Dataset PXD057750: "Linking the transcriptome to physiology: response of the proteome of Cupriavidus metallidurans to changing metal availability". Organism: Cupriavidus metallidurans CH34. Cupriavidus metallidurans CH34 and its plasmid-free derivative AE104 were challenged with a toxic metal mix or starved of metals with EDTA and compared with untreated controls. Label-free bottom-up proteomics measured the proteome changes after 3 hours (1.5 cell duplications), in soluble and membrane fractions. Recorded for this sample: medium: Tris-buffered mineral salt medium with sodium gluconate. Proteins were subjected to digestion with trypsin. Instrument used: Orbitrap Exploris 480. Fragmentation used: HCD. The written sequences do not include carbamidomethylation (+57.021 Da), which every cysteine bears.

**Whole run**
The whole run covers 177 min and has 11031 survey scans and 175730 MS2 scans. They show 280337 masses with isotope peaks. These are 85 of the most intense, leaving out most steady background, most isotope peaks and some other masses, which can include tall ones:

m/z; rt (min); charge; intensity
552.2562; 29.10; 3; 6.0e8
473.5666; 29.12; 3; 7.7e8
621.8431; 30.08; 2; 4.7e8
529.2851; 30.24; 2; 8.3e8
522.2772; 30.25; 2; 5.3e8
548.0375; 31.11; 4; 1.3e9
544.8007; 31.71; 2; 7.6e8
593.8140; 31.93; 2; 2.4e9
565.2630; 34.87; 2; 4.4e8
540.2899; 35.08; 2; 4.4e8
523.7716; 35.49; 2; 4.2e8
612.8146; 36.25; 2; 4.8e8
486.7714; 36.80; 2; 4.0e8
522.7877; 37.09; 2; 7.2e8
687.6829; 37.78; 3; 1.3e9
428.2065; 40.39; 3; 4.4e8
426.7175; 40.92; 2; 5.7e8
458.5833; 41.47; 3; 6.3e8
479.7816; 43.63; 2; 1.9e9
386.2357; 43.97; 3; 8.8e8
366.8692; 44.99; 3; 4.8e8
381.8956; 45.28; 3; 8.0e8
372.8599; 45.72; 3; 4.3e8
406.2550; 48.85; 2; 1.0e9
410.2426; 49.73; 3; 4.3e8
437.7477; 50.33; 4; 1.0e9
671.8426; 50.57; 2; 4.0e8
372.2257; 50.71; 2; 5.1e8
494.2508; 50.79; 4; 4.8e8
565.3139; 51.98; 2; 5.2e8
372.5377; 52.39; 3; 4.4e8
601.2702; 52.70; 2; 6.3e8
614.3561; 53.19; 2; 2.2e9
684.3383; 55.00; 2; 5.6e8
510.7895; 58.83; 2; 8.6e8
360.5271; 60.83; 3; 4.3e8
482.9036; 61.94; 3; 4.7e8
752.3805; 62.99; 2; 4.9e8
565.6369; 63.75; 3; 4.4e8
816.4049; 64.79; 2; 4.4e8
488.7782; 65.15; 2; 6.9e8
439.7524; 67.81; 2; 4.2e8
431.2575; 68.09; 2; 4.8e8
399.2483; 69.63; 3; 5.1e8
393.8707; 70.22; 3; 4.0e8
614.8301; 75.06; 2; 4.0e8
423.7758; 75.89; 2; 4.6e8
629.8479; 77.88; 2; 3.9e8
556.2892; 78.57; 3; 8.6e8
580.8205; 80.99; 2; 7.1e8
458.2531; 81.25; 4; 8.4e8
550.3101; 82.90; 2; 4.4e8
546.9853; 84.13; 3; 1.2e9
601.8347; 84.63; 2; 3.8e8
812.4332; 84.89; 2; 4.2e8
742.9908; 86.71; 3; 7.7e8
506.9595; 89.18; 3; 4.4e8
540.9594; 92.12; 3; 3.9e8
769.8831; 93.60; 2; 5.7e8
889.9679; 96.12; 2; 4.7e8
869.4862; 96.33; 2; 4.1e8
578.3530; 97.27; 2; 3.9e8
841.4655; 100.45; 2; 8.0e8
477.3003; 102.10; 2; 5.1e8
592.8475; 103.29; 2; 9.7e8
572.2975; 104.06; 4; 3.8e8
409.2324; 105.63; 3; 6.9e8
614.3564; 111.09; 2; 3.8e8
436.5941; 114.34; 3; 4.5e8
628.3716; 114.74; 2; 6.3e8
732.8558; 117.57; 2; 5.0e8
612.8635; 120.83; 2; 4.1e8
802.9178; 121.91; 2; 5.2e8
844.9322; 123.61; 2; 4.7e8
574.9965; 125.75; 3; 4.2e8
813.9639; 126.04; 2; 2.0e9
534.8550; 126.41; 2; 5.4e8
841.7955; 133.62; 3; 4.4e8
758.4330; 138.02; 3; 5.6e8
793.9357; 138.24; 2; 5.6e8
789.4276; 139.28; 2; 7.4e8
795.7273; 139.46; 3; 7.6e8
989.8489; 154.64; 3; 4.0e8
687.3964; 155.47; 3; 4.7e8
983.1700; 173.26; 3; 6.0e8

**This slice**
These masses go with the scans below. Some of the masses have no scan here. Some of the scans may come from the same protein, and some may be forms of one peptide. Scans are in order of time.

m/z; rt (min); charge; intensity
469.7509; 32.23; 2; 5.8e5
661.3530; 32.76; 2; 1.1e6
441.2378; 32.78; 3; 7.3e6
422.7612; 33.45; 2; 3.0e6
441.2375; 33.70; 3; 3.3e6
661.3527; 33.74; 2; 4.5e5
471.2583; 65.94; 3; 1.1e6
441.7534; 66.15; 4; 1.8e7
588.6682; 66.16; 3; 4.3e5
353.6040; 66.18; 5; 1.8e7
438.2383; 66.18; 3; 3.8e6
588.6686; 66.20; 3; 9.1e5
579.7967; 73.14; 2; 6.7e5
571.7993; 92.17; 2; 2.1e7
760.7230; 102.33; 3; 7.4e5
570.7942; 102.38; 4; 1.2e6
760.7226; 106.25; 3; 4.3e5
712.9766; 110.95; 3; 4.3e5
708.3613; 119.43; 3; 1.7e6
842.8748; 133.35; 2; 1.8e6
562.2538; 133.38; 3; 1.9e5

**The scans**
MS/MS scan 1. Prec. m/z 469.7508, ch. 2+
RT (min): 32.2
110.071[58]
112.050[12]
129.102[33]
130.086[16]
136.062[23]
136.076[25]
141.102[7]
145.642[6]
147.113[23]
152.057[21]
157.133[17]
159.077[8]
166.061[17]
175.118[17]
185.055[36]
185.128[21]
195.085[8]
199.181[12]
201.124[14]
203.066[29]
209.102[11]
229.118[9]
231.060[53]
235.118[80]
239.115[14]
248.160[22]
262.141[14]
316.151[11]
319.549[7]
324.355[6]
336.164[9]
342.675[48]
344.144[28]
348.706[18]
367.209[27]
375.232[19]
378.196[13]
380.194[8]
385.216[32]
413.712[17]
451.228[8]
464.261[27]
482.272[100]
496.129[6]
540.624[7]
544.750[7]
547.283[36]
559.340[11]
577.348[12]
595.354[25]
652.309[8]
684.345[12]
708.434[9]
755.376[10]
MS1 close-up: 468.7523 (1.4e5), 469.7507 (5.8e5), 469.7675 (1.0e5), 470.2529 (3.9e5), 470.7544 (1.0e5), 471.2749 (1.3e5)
Candidate: DDLLPHTK [near certain, 99%]
From: Thiol:disulfide interchange protein (dsbA, Q1LS92)
Peak identities:
482.272: y4
235.118: internal PH
110.071: H immonium
231.060: b2
129.102: y1-H2O
385.216: y3
203.066: a2
344.144: b3
464.261: y4-H2O
367.209: y3-H2O
595.354: y5
147.113: y1
248.160: y2
130.086: y1-NH3
201.124: internal DL-CO
239.115: internal HT
577.348: y5-H2O
316.151: a3
229.118: internal DL
336.164: internal PHT
708.434: y6

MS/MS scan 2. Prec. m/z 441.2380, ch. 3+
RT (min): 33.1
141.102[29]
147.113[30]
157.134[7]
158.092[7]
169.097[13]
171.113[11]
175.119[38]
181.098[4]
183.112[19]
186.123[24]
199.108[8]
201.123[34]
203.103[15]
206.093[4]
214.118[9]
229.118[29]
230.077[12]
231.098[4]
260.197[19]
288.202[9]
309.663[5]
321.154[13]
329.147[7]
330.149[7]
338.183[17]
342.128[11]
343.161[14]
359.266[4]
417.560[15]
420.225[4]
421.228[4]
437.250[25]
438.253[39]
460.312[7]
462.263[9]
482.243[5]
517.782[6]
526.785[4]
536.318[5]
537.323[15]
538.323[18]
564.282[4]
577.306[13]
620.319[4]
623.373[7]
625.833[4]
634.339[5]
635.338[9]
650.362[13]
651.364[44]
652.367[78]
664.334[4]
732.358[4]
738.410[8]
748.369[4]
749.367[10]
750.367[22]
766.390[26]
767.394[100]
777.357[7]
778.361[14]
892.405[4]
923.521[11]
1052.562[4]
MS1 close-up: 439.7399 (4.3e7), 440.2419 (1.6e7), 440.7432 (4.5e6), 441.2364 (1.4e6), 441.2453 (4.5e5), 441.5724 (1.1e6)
Candidate: APTEGKDYTVLK [near certain, 99%]
From: Thiol:disulfide interchange protein (dsbA, Q1LS92)
Peak identities:
147.113: y1
141.102: a2
260.197: y2
417.560: y11^3
577.306: y10^2
169.097: b2
923.521: y8
462.263: y8^2
738.410: y6
623.373: y5
460.312: y4
517.782: y9-H2O^2
359.266: y3
526.785: y9^2
625.833: y11^2
1052.562: y9

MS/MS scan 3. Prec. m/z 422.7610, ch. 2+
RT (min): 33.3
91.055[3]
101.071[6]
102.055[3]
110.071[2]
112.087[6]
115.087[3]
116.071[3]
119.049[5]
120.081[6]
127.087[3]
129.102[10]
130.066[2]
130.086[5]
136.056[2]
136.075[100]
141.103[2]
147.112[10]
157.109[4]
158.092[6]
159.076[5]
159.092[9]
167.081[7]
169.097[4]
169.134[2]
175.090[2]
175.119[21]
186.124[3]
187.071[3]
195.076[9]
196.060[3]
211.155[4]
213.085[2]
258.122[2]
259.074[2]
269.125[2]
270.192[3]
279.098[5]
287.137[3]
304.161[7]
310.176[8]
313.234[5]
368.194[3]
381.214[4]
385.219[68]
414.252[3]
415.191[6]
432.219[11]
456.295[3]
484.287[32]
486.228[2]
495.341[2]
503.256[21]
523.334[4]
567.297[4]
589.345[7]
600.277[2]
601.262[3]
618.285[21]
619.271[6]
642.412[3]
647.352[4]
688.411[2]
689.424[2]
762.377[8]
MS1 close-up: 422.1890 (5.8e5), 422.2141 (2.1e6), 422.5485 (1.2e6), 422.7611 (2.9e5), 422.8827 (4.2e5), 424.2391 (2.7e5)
Candidate: RVPVAFR [very likely, 90%]
From: Thiol:disulfide interchange protein (dsbA, Q1LS92)
Peak identities:
175.119: y1
589.345: y5
120.081: F immonium
112.087: R-NH3 immonium
158.092: y1-NH3
157.109: y1-H2O
523.334: b5
414.252: precursor-NH3^2
688.411: y6
495.341: a5

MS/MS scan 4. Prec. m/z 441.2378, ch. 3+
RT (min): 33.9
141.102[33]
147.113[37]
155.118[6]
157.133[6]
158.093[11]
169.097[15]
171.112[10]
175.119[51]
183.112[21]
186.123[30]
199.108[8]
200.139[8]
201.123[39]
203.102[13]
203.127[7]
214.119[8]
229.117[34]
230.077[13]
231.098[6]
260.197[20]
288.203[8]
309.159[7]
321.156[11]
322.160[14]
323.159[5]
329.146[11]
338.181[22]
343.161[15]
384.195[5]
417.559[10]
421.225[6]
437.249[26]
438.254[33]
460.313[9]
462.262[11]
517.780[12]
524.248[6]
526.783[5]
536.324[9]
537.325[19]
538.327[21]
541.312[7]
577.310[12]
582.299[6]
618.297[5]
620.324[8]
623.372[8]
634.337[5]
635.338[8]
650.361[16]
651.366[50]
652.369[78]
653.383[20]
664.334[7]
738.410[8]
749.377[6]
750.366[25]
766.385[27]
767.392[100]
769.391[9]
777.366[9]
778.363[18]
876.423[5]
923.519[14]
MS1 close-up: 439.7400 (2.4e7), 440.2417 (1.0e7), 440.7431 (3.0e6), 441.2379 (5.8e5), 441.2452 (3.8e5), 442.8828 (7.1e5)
Same precursor as scan 2. Shared peaks include scan 2's y4, y5, y6, y8, y8^2, y9^2, y10^2 and y11^3.
Candidate: APTEGKDYTVLK [near certain, 99%]
From: Thiol:disulfide interchange protein (dsbA, Q1LS92)
Peak identities:
147.113: y1
141.102: a2
260.197: y2
169.097: b2
923.519: y8
517.780: y9-H2O^2
577.310: y10^2
462.262: y8^2
417.559: y11^3
460.313: y4
623.372: y5
738.410: y6
526.783: y9^2

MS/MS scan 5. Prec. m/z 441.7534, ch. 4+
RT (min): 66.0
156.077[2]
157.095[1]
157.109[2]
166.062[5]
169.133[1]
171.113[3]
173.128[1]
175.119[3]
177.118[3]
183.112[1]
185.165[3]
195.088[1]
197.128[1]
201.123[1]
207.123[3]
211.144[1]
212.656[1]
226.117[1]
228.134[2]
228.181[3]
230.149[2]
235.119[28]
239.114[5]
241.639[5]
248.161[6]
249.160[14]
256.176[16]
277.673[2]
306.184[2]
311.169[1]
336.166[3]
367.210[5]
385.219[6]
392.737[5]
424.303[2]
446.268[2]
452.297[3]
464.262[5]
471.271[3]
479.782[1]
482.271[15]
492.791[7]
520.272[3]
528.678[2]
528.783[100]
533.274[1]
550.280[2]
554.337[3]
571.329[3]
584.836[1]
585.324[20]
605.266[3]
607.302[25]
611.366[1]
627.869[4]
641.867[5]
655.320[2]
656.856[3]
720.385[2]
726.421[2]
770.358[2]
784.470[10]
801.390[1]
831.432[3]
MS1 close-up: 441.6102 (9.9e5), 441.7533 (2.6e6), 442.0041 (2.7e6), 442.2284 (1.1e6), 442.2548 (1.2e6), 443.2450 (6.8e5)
Relative to scan 1, the neutral mass is about 825.50 Da heavier. The peaks in common include that scan's y2, y3 and y4.
Candidate: RVPVAFRDDLLPHTK [near certain, 99%]
From: Thiol:disulfide interchange protein (dsbA, Q1LS92)
Peak identities:
528.783: b9^2
235.119: internal PH
585.324: b10^2
256.176: b2
482.271: y4
385.219: y3
248.161: y2
464.262: y4-H2O
641.867: b11^2
241.639: y4^2
239.114: internal HT
367.210: y3-H2O
207.123: internal PH-CO
520.272: b9-NH3^2
171.113: internal VA
228.181: a2
336.166: internal PHT
656.856: y11^2
452.297: b4
177.118: b3^2
471.271: b8^2
424.303: a4
230.149: y2-H2O
169.133: internal VP-CO
211.144: internal LP
197.128: internal VP

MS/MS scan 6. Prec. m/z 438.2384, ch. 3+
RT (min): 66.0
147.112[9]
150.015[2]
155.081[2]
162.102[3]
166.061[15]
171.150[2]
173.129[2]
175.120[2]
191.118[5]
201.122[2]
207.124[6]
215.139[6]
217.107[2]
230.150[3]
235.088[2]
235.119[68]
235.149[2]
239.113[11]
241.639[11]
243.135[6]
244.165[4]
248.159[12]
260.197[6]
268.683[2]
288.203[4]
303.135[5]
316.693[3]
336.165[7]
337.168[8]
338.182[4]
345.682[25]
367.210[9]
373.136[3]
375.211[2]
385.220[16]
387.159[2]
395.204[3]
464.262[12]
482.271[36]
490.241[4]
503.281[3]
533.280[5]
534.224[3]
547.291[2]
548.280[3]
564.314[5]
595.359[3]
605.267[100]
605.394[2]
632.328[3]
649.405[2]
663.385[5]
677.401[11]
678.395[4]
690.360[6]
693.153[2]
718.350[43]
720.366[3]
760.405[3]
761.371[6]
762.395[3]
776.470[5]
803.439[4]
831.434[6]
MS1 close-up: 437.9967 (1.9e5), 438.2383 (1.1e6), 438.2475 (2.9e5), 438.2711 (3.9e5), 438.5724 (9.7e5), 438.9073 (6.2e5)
Against scan 1, the neutral mass is about 374.21 Da heavier. Recurring here: scan 1's y1, y2, y3, y4 and y5. Shifted by that mass: scan 1's b2 to 605.267 (b5 here), b3 to 718.350 (b6 here).
Candidate: AFRDDLLPHTK [near certain, 99%]
From: Thiol:disulfide interchange protein (dsbA, Q1LS92)
Peak identities:
605.267: b5
235.119: internal PH
718.350: b6
482.271: y4
385.220: y3
464.262: y4-H2O
248.159: y2
239.113: internal HT
241.639: y4^2
147.112: y1
367.210: y3-H2O
336.165: internal PHT
207.124: internal PH-CO
690.360: a6
831.434: b7
533.280: b9^2
191.118: a2
303.135: b5^2
803.439: a7
490.241: b4
595.359: y5
230.150: y2-H2O
387.159: internal RDD
375.211: b3

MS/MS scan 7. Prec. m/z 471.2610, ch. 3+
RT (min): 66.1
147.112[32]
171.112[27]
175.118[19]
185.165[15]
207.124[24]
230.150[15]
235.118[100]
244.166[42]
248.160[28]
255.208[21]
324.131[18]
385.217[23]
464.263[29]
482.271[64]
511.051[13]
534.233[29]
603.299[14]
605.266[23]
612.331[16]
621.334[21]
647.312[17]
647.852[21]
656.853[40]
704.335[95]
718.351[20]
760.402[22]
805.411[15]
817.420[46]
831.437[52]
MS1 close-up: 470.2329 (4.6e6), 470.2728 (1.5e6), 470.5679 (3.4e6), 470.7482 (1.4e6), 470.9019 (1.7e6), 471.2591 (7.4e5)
Relative to scan 6, this peptide measures about 99.07 Da heavier. Shared peaks include scan 6's y1, y2, y3 and y4. Moved by the same mass: scan 6's b5 to 704.335 (b6 here), b6 to 817.420 (b7 here).
Candidate: VAFRDDLLPHTK [near certain, 99%]
From: Thiol:disulfide interchange protein (dsbA, Q1LS92)
Peak identities:
235.118: internal PH
704.335: b6
482.271: y4
817.420: b7
656.853: y11^2
147.112: y1
534.233: internal FRDD
464.263: y4-H2O
248.160: y2
171.112: b2
207.124: internal PH-CO
385.217: y3
621.334: y10^2
647.852: y11-H2O^2
612.331: y10-H2O^2
230.150: y2-H2O

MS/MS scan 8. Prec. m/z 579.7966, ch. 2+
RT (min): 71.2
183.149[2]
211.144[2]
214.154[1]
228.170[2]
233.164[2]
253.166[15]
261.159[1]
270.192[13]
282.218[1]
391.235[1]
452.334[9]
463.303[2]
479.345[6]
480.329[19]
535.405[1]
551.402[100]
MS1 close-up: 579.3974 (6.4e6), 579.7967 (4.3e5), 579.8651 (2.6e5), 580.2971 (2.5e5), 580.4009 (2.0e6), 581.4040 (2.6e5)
Candidate: IFYALEAM[+15.9949]GK [toss-up, 60%]
From: Thiol:disulfide interchange protein (dsbA, Q1LS92), if the peptide is right
Peak identities:
233.164: a2
261.159: b2

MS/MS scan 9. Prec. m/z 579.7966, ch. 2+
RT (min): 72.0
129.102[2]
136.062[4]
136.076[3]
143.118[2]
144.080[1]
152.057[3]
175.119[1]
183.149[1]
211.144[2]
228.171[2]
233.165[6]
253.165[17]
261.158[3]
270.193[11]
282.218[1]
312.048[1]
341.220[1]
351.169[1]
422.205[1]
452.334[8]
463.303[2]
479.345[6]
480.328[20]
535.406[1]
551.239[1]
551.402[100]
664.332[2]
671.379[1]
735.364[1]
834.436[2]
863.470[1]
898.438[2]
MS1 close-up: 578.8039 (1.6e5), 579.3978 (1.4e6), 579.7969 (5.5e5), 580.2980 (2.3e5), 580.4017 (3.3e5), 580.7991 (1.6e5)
Candidate: IFYALEAM[+15.9949]GK [very likely, 90%]
From: Thiol:disulfide interchange protein (dsbA, Q1LS92)
Peak identities:
233.165: a2
136.076: Y immonium
261.158: b2
834.436: y8-CH4SO
129.102: y1-H2O
898.438: y8
664.332: y6
422.205: y4
735.364: y7
351.169: y3
551.239: y5

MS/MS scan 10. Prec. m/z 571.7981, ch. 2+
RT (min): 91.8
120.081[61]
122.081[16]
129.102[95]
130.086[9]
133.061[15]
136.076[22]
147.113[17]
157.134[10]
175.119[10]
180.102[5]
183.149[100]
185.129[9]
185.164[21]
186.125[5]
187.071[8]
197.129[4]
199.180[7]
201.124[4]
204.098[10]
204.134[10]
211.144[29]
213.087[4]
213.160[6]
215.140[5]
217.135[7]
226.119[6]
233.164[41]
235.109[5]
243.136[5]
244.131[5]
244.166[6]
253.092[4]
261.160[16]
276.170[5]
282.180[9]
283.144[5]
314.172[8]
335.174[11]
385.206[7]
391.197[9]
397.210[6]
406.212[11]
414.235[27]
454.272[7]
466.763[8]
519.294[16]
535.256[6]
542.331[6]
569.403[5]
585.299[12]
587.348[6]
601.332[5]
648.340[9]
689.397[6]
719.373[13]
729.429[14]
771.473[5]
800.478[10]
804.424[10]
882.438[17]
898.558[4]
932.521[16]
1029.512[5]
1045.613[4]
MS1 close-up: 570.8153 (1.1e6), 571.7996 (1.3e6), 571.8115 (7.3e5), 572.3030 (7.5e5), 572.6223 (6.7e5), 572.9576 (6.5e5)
Compared with scan 9, this peptide measures about 16.00 Da lighter. Shared peaks include scan 9's b2. Moved by the same mass: scan 9's y3 to 335.174, y4 to 406.212, y6 to 648.340, y7 to 719.373, y8 to 882.438.
Candidate: IFYALEAMGK [near certain, 99%]
From: Thiol:disulfide interchange protein (dsbA, Q1LS92)
Peak identities:
129.102: y1-H2O
120.081: F immonium
233.164: a2
136.076: Y immonium
882.438: y8
147.113: y1
261.160: b2
719.373: y7
335.174: y3
406.212: y4
204.134: y2
130.086: y1-NH3
648.340: y6
314.172: internal ALE
385.206: internal ALEA
535.256: y5
1029.512: y9
186.125: y2-H2O

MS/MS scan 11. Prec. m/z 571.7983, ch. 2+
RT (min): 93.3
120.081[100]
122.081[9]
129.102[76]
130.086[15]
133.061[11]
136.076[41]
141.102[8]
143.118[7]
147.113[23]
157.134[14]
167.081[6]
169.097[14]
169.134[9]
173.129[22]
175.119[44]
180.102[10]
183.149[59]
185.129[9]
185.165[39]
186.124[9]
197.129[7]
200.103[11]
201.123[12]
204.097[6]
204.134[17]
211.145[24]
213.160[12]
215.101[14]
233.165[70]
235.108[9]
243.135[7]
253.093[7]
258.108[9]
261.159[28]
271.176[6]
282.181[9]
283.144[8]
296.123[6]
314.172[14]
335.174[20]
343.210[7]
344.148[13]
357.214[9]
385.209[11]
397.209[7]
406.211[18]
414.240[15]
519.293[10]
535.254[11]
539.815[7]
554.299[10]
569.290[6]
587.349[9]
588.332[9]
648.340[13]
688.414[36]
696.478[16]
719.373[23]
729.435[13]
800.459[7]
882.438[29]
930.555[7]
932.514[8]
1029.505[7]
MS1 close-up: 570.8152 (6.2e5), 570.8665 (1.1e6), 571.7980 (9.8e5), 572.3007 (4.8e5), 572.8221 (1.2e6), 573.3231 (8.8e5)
The same precursor as scan 10, but 2 min later. The peaks in common include that scan's y2, y3, y4, y5, y6, y7, y8 and y9.
Candidate: IFYALEAMGK [near certain, 99%]
From: Thiol:disulfide interchange protein (dsbA, Q1LS92)
Peak identities:
120.081: F immonium
129.102: y1-H2O
233.165: a2
136.076: Y immonium
882.438: y8
261.159: b2
719.373: y7
147.113: y1
335.174: y3
406.211: y4
204.134: y2
130.086: y1-NH3
314.172: internal ALE
648.340: y6
385.209: internal ALEA
535.254: y5
186.124: y2-H2O
1029.505: y9

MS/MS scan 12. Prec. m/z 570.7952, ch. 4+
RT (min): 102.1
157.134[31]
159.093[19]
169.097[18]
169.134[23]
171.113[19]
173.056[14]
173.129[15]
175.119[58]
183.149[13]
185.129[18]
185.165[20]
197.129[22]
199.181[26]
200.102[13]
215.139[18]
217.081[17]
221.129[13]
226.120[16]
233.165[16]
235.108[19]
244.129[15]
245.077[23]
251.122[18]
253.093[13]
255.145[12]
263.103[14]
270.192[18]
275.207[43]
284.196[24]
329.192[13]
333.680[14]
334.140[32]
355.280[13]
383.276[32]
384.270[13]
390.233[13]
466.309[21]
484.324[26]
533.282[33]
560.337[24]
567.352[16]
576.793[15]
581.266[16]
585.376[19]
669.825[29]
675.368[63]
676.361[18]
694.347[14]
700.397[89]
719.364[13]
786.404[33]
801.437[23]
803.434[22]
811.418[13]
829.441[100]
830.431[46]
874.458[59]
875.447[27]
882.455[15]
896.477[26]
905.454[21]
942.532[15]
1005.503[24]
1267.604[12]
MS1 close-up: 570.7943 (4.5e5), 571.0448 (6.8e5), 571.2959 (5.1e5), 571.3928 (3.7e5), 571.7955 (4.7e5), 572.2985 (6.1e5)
Candidate: RLLTTDEIADFMAQN[+0.9840]GIDKK [near certain, 99%]
From: Thiol:disulfide interchange protein (dsbA, Q1LS92)
Peak identities:
829.441: b7
700.397: b6
675.368: y6
874.458: y8
275.207: y2
786.404: y7-NH3
383.276: b3
334.140: internal ADF
157.134: internal IA-CO
669.825: y12^2
484.324: b4
560.337: y5
1005.503: y9
245.077: internal DE
803.434: y7
197.129: internal LT-H2O
466.309: b4-H2O
585.376: b5
235.108: internal DF-CO
171.113: internal GI
270.192: b2
185.129: internal IA
215.139: internal LT
217.081: internal TD
567.352: b5-H2O
244.129: internal DK
576.793: y10^2
942.532: b8
263.103: internal DF
173.056: internal N[+0.9840]G
390.233: y3
200.102: internal AQ
355.280: a3
811.418: b7-H2O
1267.604: y11

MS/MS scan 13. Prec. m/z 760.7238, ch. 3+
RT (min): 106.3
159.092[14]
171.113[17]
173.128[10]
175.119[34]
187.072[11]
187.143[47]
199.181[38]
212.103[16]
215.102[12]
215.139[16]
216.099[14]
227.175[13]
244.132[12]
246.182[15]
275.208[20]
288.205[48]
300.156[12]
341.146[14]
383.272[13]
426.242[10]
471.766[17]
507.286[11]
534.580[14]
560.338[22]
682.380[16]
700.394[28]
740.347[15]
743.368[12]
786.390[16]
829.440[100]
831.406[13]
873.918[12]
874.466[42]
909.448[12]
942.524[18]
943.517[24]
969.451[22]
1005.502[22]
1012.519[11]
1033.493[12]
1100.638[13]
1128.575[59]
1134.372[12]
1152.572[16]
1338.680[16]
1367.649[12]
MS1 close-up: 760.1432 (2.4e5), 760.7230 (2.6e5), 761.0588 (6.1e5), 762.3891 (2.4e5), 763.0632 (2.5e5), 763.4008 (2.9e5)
Same neutral mass as scan 12, at another charge, but 4 min later. The peaks in common include that scan's b3, b6, b7, b8, y2, y5, y8 and y9.
Candidate: RLLTTDEIADFMAQN[+0.9840]GIDKK [near certain, 98%]
From: Thiol:disulfide interchange protein (dsbA, Q1LS92)
Peak identities:
829.440: b7
1128.575: b10
187.143: internal LT-CO
874.466: y8
199.181: internal LL-CO
700.394: b6
1005.502: y9
560.338: y5
275.208: y2
942.524: b8
171.113: internal GI
471.766: b8^2
682.380: b6-H2O
786.390: y7-NH3
215.139: internal LT
1152.572: y10
227.175: internal LL
383.272: b3
300.156: internal IAD
187.072: internal AD
507.286: b9^2

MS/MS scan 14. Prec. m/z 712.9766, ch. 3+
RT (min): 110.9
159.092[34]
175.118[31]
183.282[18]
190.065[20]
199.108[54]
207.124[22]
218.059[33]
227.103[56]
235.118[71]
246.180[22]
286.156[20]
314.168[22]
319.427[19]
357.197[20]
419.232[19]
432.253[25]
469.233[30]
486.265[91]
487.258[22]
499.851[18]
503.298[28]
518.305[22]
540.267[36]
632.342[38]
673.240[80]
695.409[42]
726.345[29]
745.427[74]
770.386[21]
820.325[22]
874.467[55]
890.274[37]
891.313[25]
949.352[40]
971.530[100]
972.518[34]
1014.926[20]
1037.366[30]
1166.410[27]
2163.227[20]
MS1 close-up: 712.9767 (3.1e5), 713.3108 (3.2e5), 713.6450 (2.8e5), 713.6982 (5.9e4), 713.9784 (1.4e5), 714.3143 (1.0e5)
Candidate: GCPHCYDFEPELEAWVK [near certain, 99%]
From: Thiol:disulfide interchange protein (dsbA, Q1LS92)
Peak identities:
971.530: y8
486.265: y8^2
673.240: internal PHCYD
745.427: y6
235.118: internal PH
227.103: internal EP
874.467: y7
199.108: internal EP-CO
632.342: y5
540.267: internal PELEA
159.092: W immonium
218.059: b2
469.233: internal EPEL
1037.366: b8
726.345: internal PELEAW
503.298: y4
1166.410: b9
432.253: y3
246.180: y2
207.124: internal PH-CO
190.065: a2
286.156: internal WV

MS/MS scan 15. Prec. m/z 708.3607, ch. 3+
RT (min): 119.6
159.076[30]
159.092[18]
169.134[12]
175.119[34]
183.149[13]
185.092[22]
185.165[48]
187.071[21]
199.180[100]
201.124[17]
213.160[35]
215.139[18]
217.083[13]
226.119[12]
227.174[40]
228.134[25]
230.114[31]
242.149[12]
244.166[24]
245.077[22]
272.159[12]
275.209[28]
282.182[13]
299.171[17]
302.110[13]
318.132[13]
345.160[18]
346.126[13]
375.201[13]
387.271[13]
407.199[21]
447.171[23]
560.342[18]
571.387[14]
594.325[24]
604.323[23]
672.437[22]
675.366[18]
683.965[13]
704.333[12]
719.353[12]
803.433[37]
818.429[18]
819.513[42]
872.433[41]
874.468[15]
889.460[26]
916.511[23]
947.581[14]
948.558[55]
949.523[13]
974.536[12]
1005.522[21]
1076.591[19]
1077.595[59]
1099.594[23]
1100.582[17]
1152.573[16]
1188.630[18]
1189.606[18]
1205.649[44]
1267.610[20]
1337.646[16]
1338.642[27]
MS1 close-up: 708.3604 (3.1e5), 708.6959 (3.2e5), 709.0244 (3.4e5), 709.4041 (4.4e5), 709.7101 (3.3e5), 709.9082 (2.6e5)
Candidate: LLTTDEIADFMAQNGIDKK [toss-up, 45%]
From: Thiol:disulfide interchange protein (dsbA, Q1LS92), if the peptide is right
Peak identities:
199.180: a2
227.174: b2
275.209: y2
560.342: y5
1337.646: y12
272.159: y5-NH3^2

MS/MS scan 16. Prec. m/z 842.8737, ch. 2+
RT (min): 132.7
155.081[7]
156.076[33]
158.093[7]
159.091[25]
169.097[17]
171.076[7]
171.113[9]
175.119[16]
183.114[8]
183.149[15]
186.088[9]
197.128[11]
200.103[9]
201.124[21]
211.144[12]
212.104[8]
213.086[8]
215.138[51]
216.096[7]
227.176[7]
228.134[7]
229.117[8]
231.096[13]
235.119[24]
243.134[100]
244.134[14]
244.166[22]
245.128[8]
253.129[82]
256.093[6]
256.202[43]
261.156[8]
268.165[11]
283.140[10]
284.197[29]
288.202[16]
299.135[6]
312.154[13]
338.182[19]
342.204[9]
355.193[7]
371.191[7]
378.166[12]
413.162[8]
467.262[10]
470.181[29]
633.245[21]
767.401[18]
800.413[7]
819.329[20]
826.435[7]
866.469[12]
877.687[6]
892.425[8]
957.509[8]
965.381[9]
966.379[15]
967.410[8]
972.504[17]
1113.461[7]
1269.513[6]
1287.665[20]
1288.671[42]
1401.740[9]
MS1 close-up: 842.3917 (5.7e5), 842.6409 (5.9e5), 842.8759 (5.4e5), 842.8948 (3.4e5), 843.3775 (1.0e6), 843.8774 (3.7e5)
Candidate: IEVTEFFWYGCPH [near certain, 99%]
From: Thiol:disulfide interchange protein (dsbA, Q1LS92)
Peak identities:
243.134: b2
253.129: y2
215.138: a2
156.076: y1
470.181: y4
159.091: W immonium
235.119: y2-H2O
633.245: y5
819.329: y6
378.166: internal TEF
342.204: b3
413.162: y3
1113.461: y8

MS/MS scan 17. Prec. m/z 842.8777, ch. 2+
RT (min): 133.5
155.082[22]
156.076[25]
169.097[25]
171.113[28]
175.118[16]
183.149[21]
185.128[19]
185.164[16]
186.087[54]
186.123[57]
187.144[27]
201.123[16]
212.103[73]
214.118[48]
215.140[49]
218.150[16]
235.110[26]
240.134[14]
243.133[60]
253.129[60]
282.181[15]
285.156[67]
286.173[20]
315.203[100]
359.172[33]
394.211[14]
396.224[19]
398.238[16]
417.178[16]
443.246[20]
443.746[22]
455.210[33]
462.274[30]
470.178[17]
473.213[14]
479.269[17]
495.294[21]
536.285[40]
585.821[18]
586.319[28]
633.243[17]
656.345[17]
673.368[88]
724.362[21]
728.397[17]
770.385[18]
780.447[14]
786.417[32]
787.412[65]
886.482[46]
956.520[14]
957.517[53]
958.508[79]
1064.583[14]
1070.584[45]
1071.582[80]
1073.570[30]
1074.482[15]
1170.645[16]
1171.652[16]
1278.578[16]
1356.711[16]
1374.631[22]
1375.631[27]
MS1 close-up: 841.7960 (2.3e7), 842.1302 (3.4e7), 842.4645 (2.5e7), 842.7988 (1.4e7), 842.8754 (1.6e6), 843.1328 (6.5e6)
Same precursor as scan 16. Recurring here: that scan's b2, y1, y2, y4 and y5.
Candidate: IEVTEFFWYGCPH [likely, 75%]
From: Thiol:disulfide interchange protein (dsbA, Q1LS92), if the peptide is right
Peak identities:
253.129: y2
243.133: b2
215.140: a2
156.076: y1
443.246: b4
470.178: y4
633.243: y5

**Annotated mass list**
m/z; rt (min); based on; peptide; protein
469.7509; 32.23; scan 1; DDLLPHTK; dsbA
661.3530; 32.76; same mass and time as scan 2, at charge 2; APTEGKDYTVLK; dsbA
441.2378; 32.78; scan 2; APTEGKDYTVLK; dsbA
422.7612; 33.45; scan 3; RVPVAFR; dsbA
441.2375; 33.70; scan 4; APTEGKDYTVLK; dsbA
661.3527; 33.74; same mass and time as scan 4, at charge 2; APTEGKDYTVLK; dsbA
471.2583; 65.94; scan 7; VAFRDDLLPHTK; dsbA
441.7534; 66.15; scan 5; RVPVAFRDDLLPHTK; dsbA
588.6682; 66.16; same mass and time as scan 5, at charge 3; RVPVAFRDDLLPHTK; dsbA
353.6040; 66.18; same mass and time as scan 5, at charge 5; RVPVAFRDDLLPHTK; dsbA
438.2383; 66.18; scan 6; AFRDDLLPHTK; dsbA
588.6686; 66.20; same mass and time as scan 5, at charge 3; RVPVAFRDDLLPHTK; dsbA
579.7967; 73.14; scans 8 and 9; IFYALEAM[+15.9949]GK; dsbA
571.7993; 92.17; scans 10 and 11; IFYALEAMGK; dsbA
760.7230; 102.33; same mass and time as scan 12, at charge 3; RLLTTDEIADFMAQN[+0.9840]GIDKK; dsbA
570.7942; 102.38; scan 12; RLLTTDEIADFMAQN[+0.9840]GIDKK; dsbA
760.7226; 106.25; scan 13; RLLTTDEIADFMAQN[+0.9840]GIDKK; dsbA
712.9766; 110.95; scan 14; GCPHCYDFEPELEAWVK; dsbA
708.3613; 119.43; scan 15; LLTTDEIADFMAQNGIDKK (only a guess); dsbA, if the peptide is right
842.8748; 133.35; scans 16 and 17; IEVTEFFWYGCPH; dsbA
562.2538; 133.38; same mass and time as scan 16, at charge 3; IEVTEFFWYGCPH; dsbA

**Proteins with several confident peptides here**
- Scans 1, 2, 3, 4, 5, 6, 7, 9, 10, 11, 12, 13, 14 and 16: 10 peptides of Thiol:disulfide interchange protein (dsbA, Q1LS92). These scans cover residues 27-38, 48-73, 83-107 and 125-144 of its 212 residues. Scans 8, 15 and 17 may belong here too.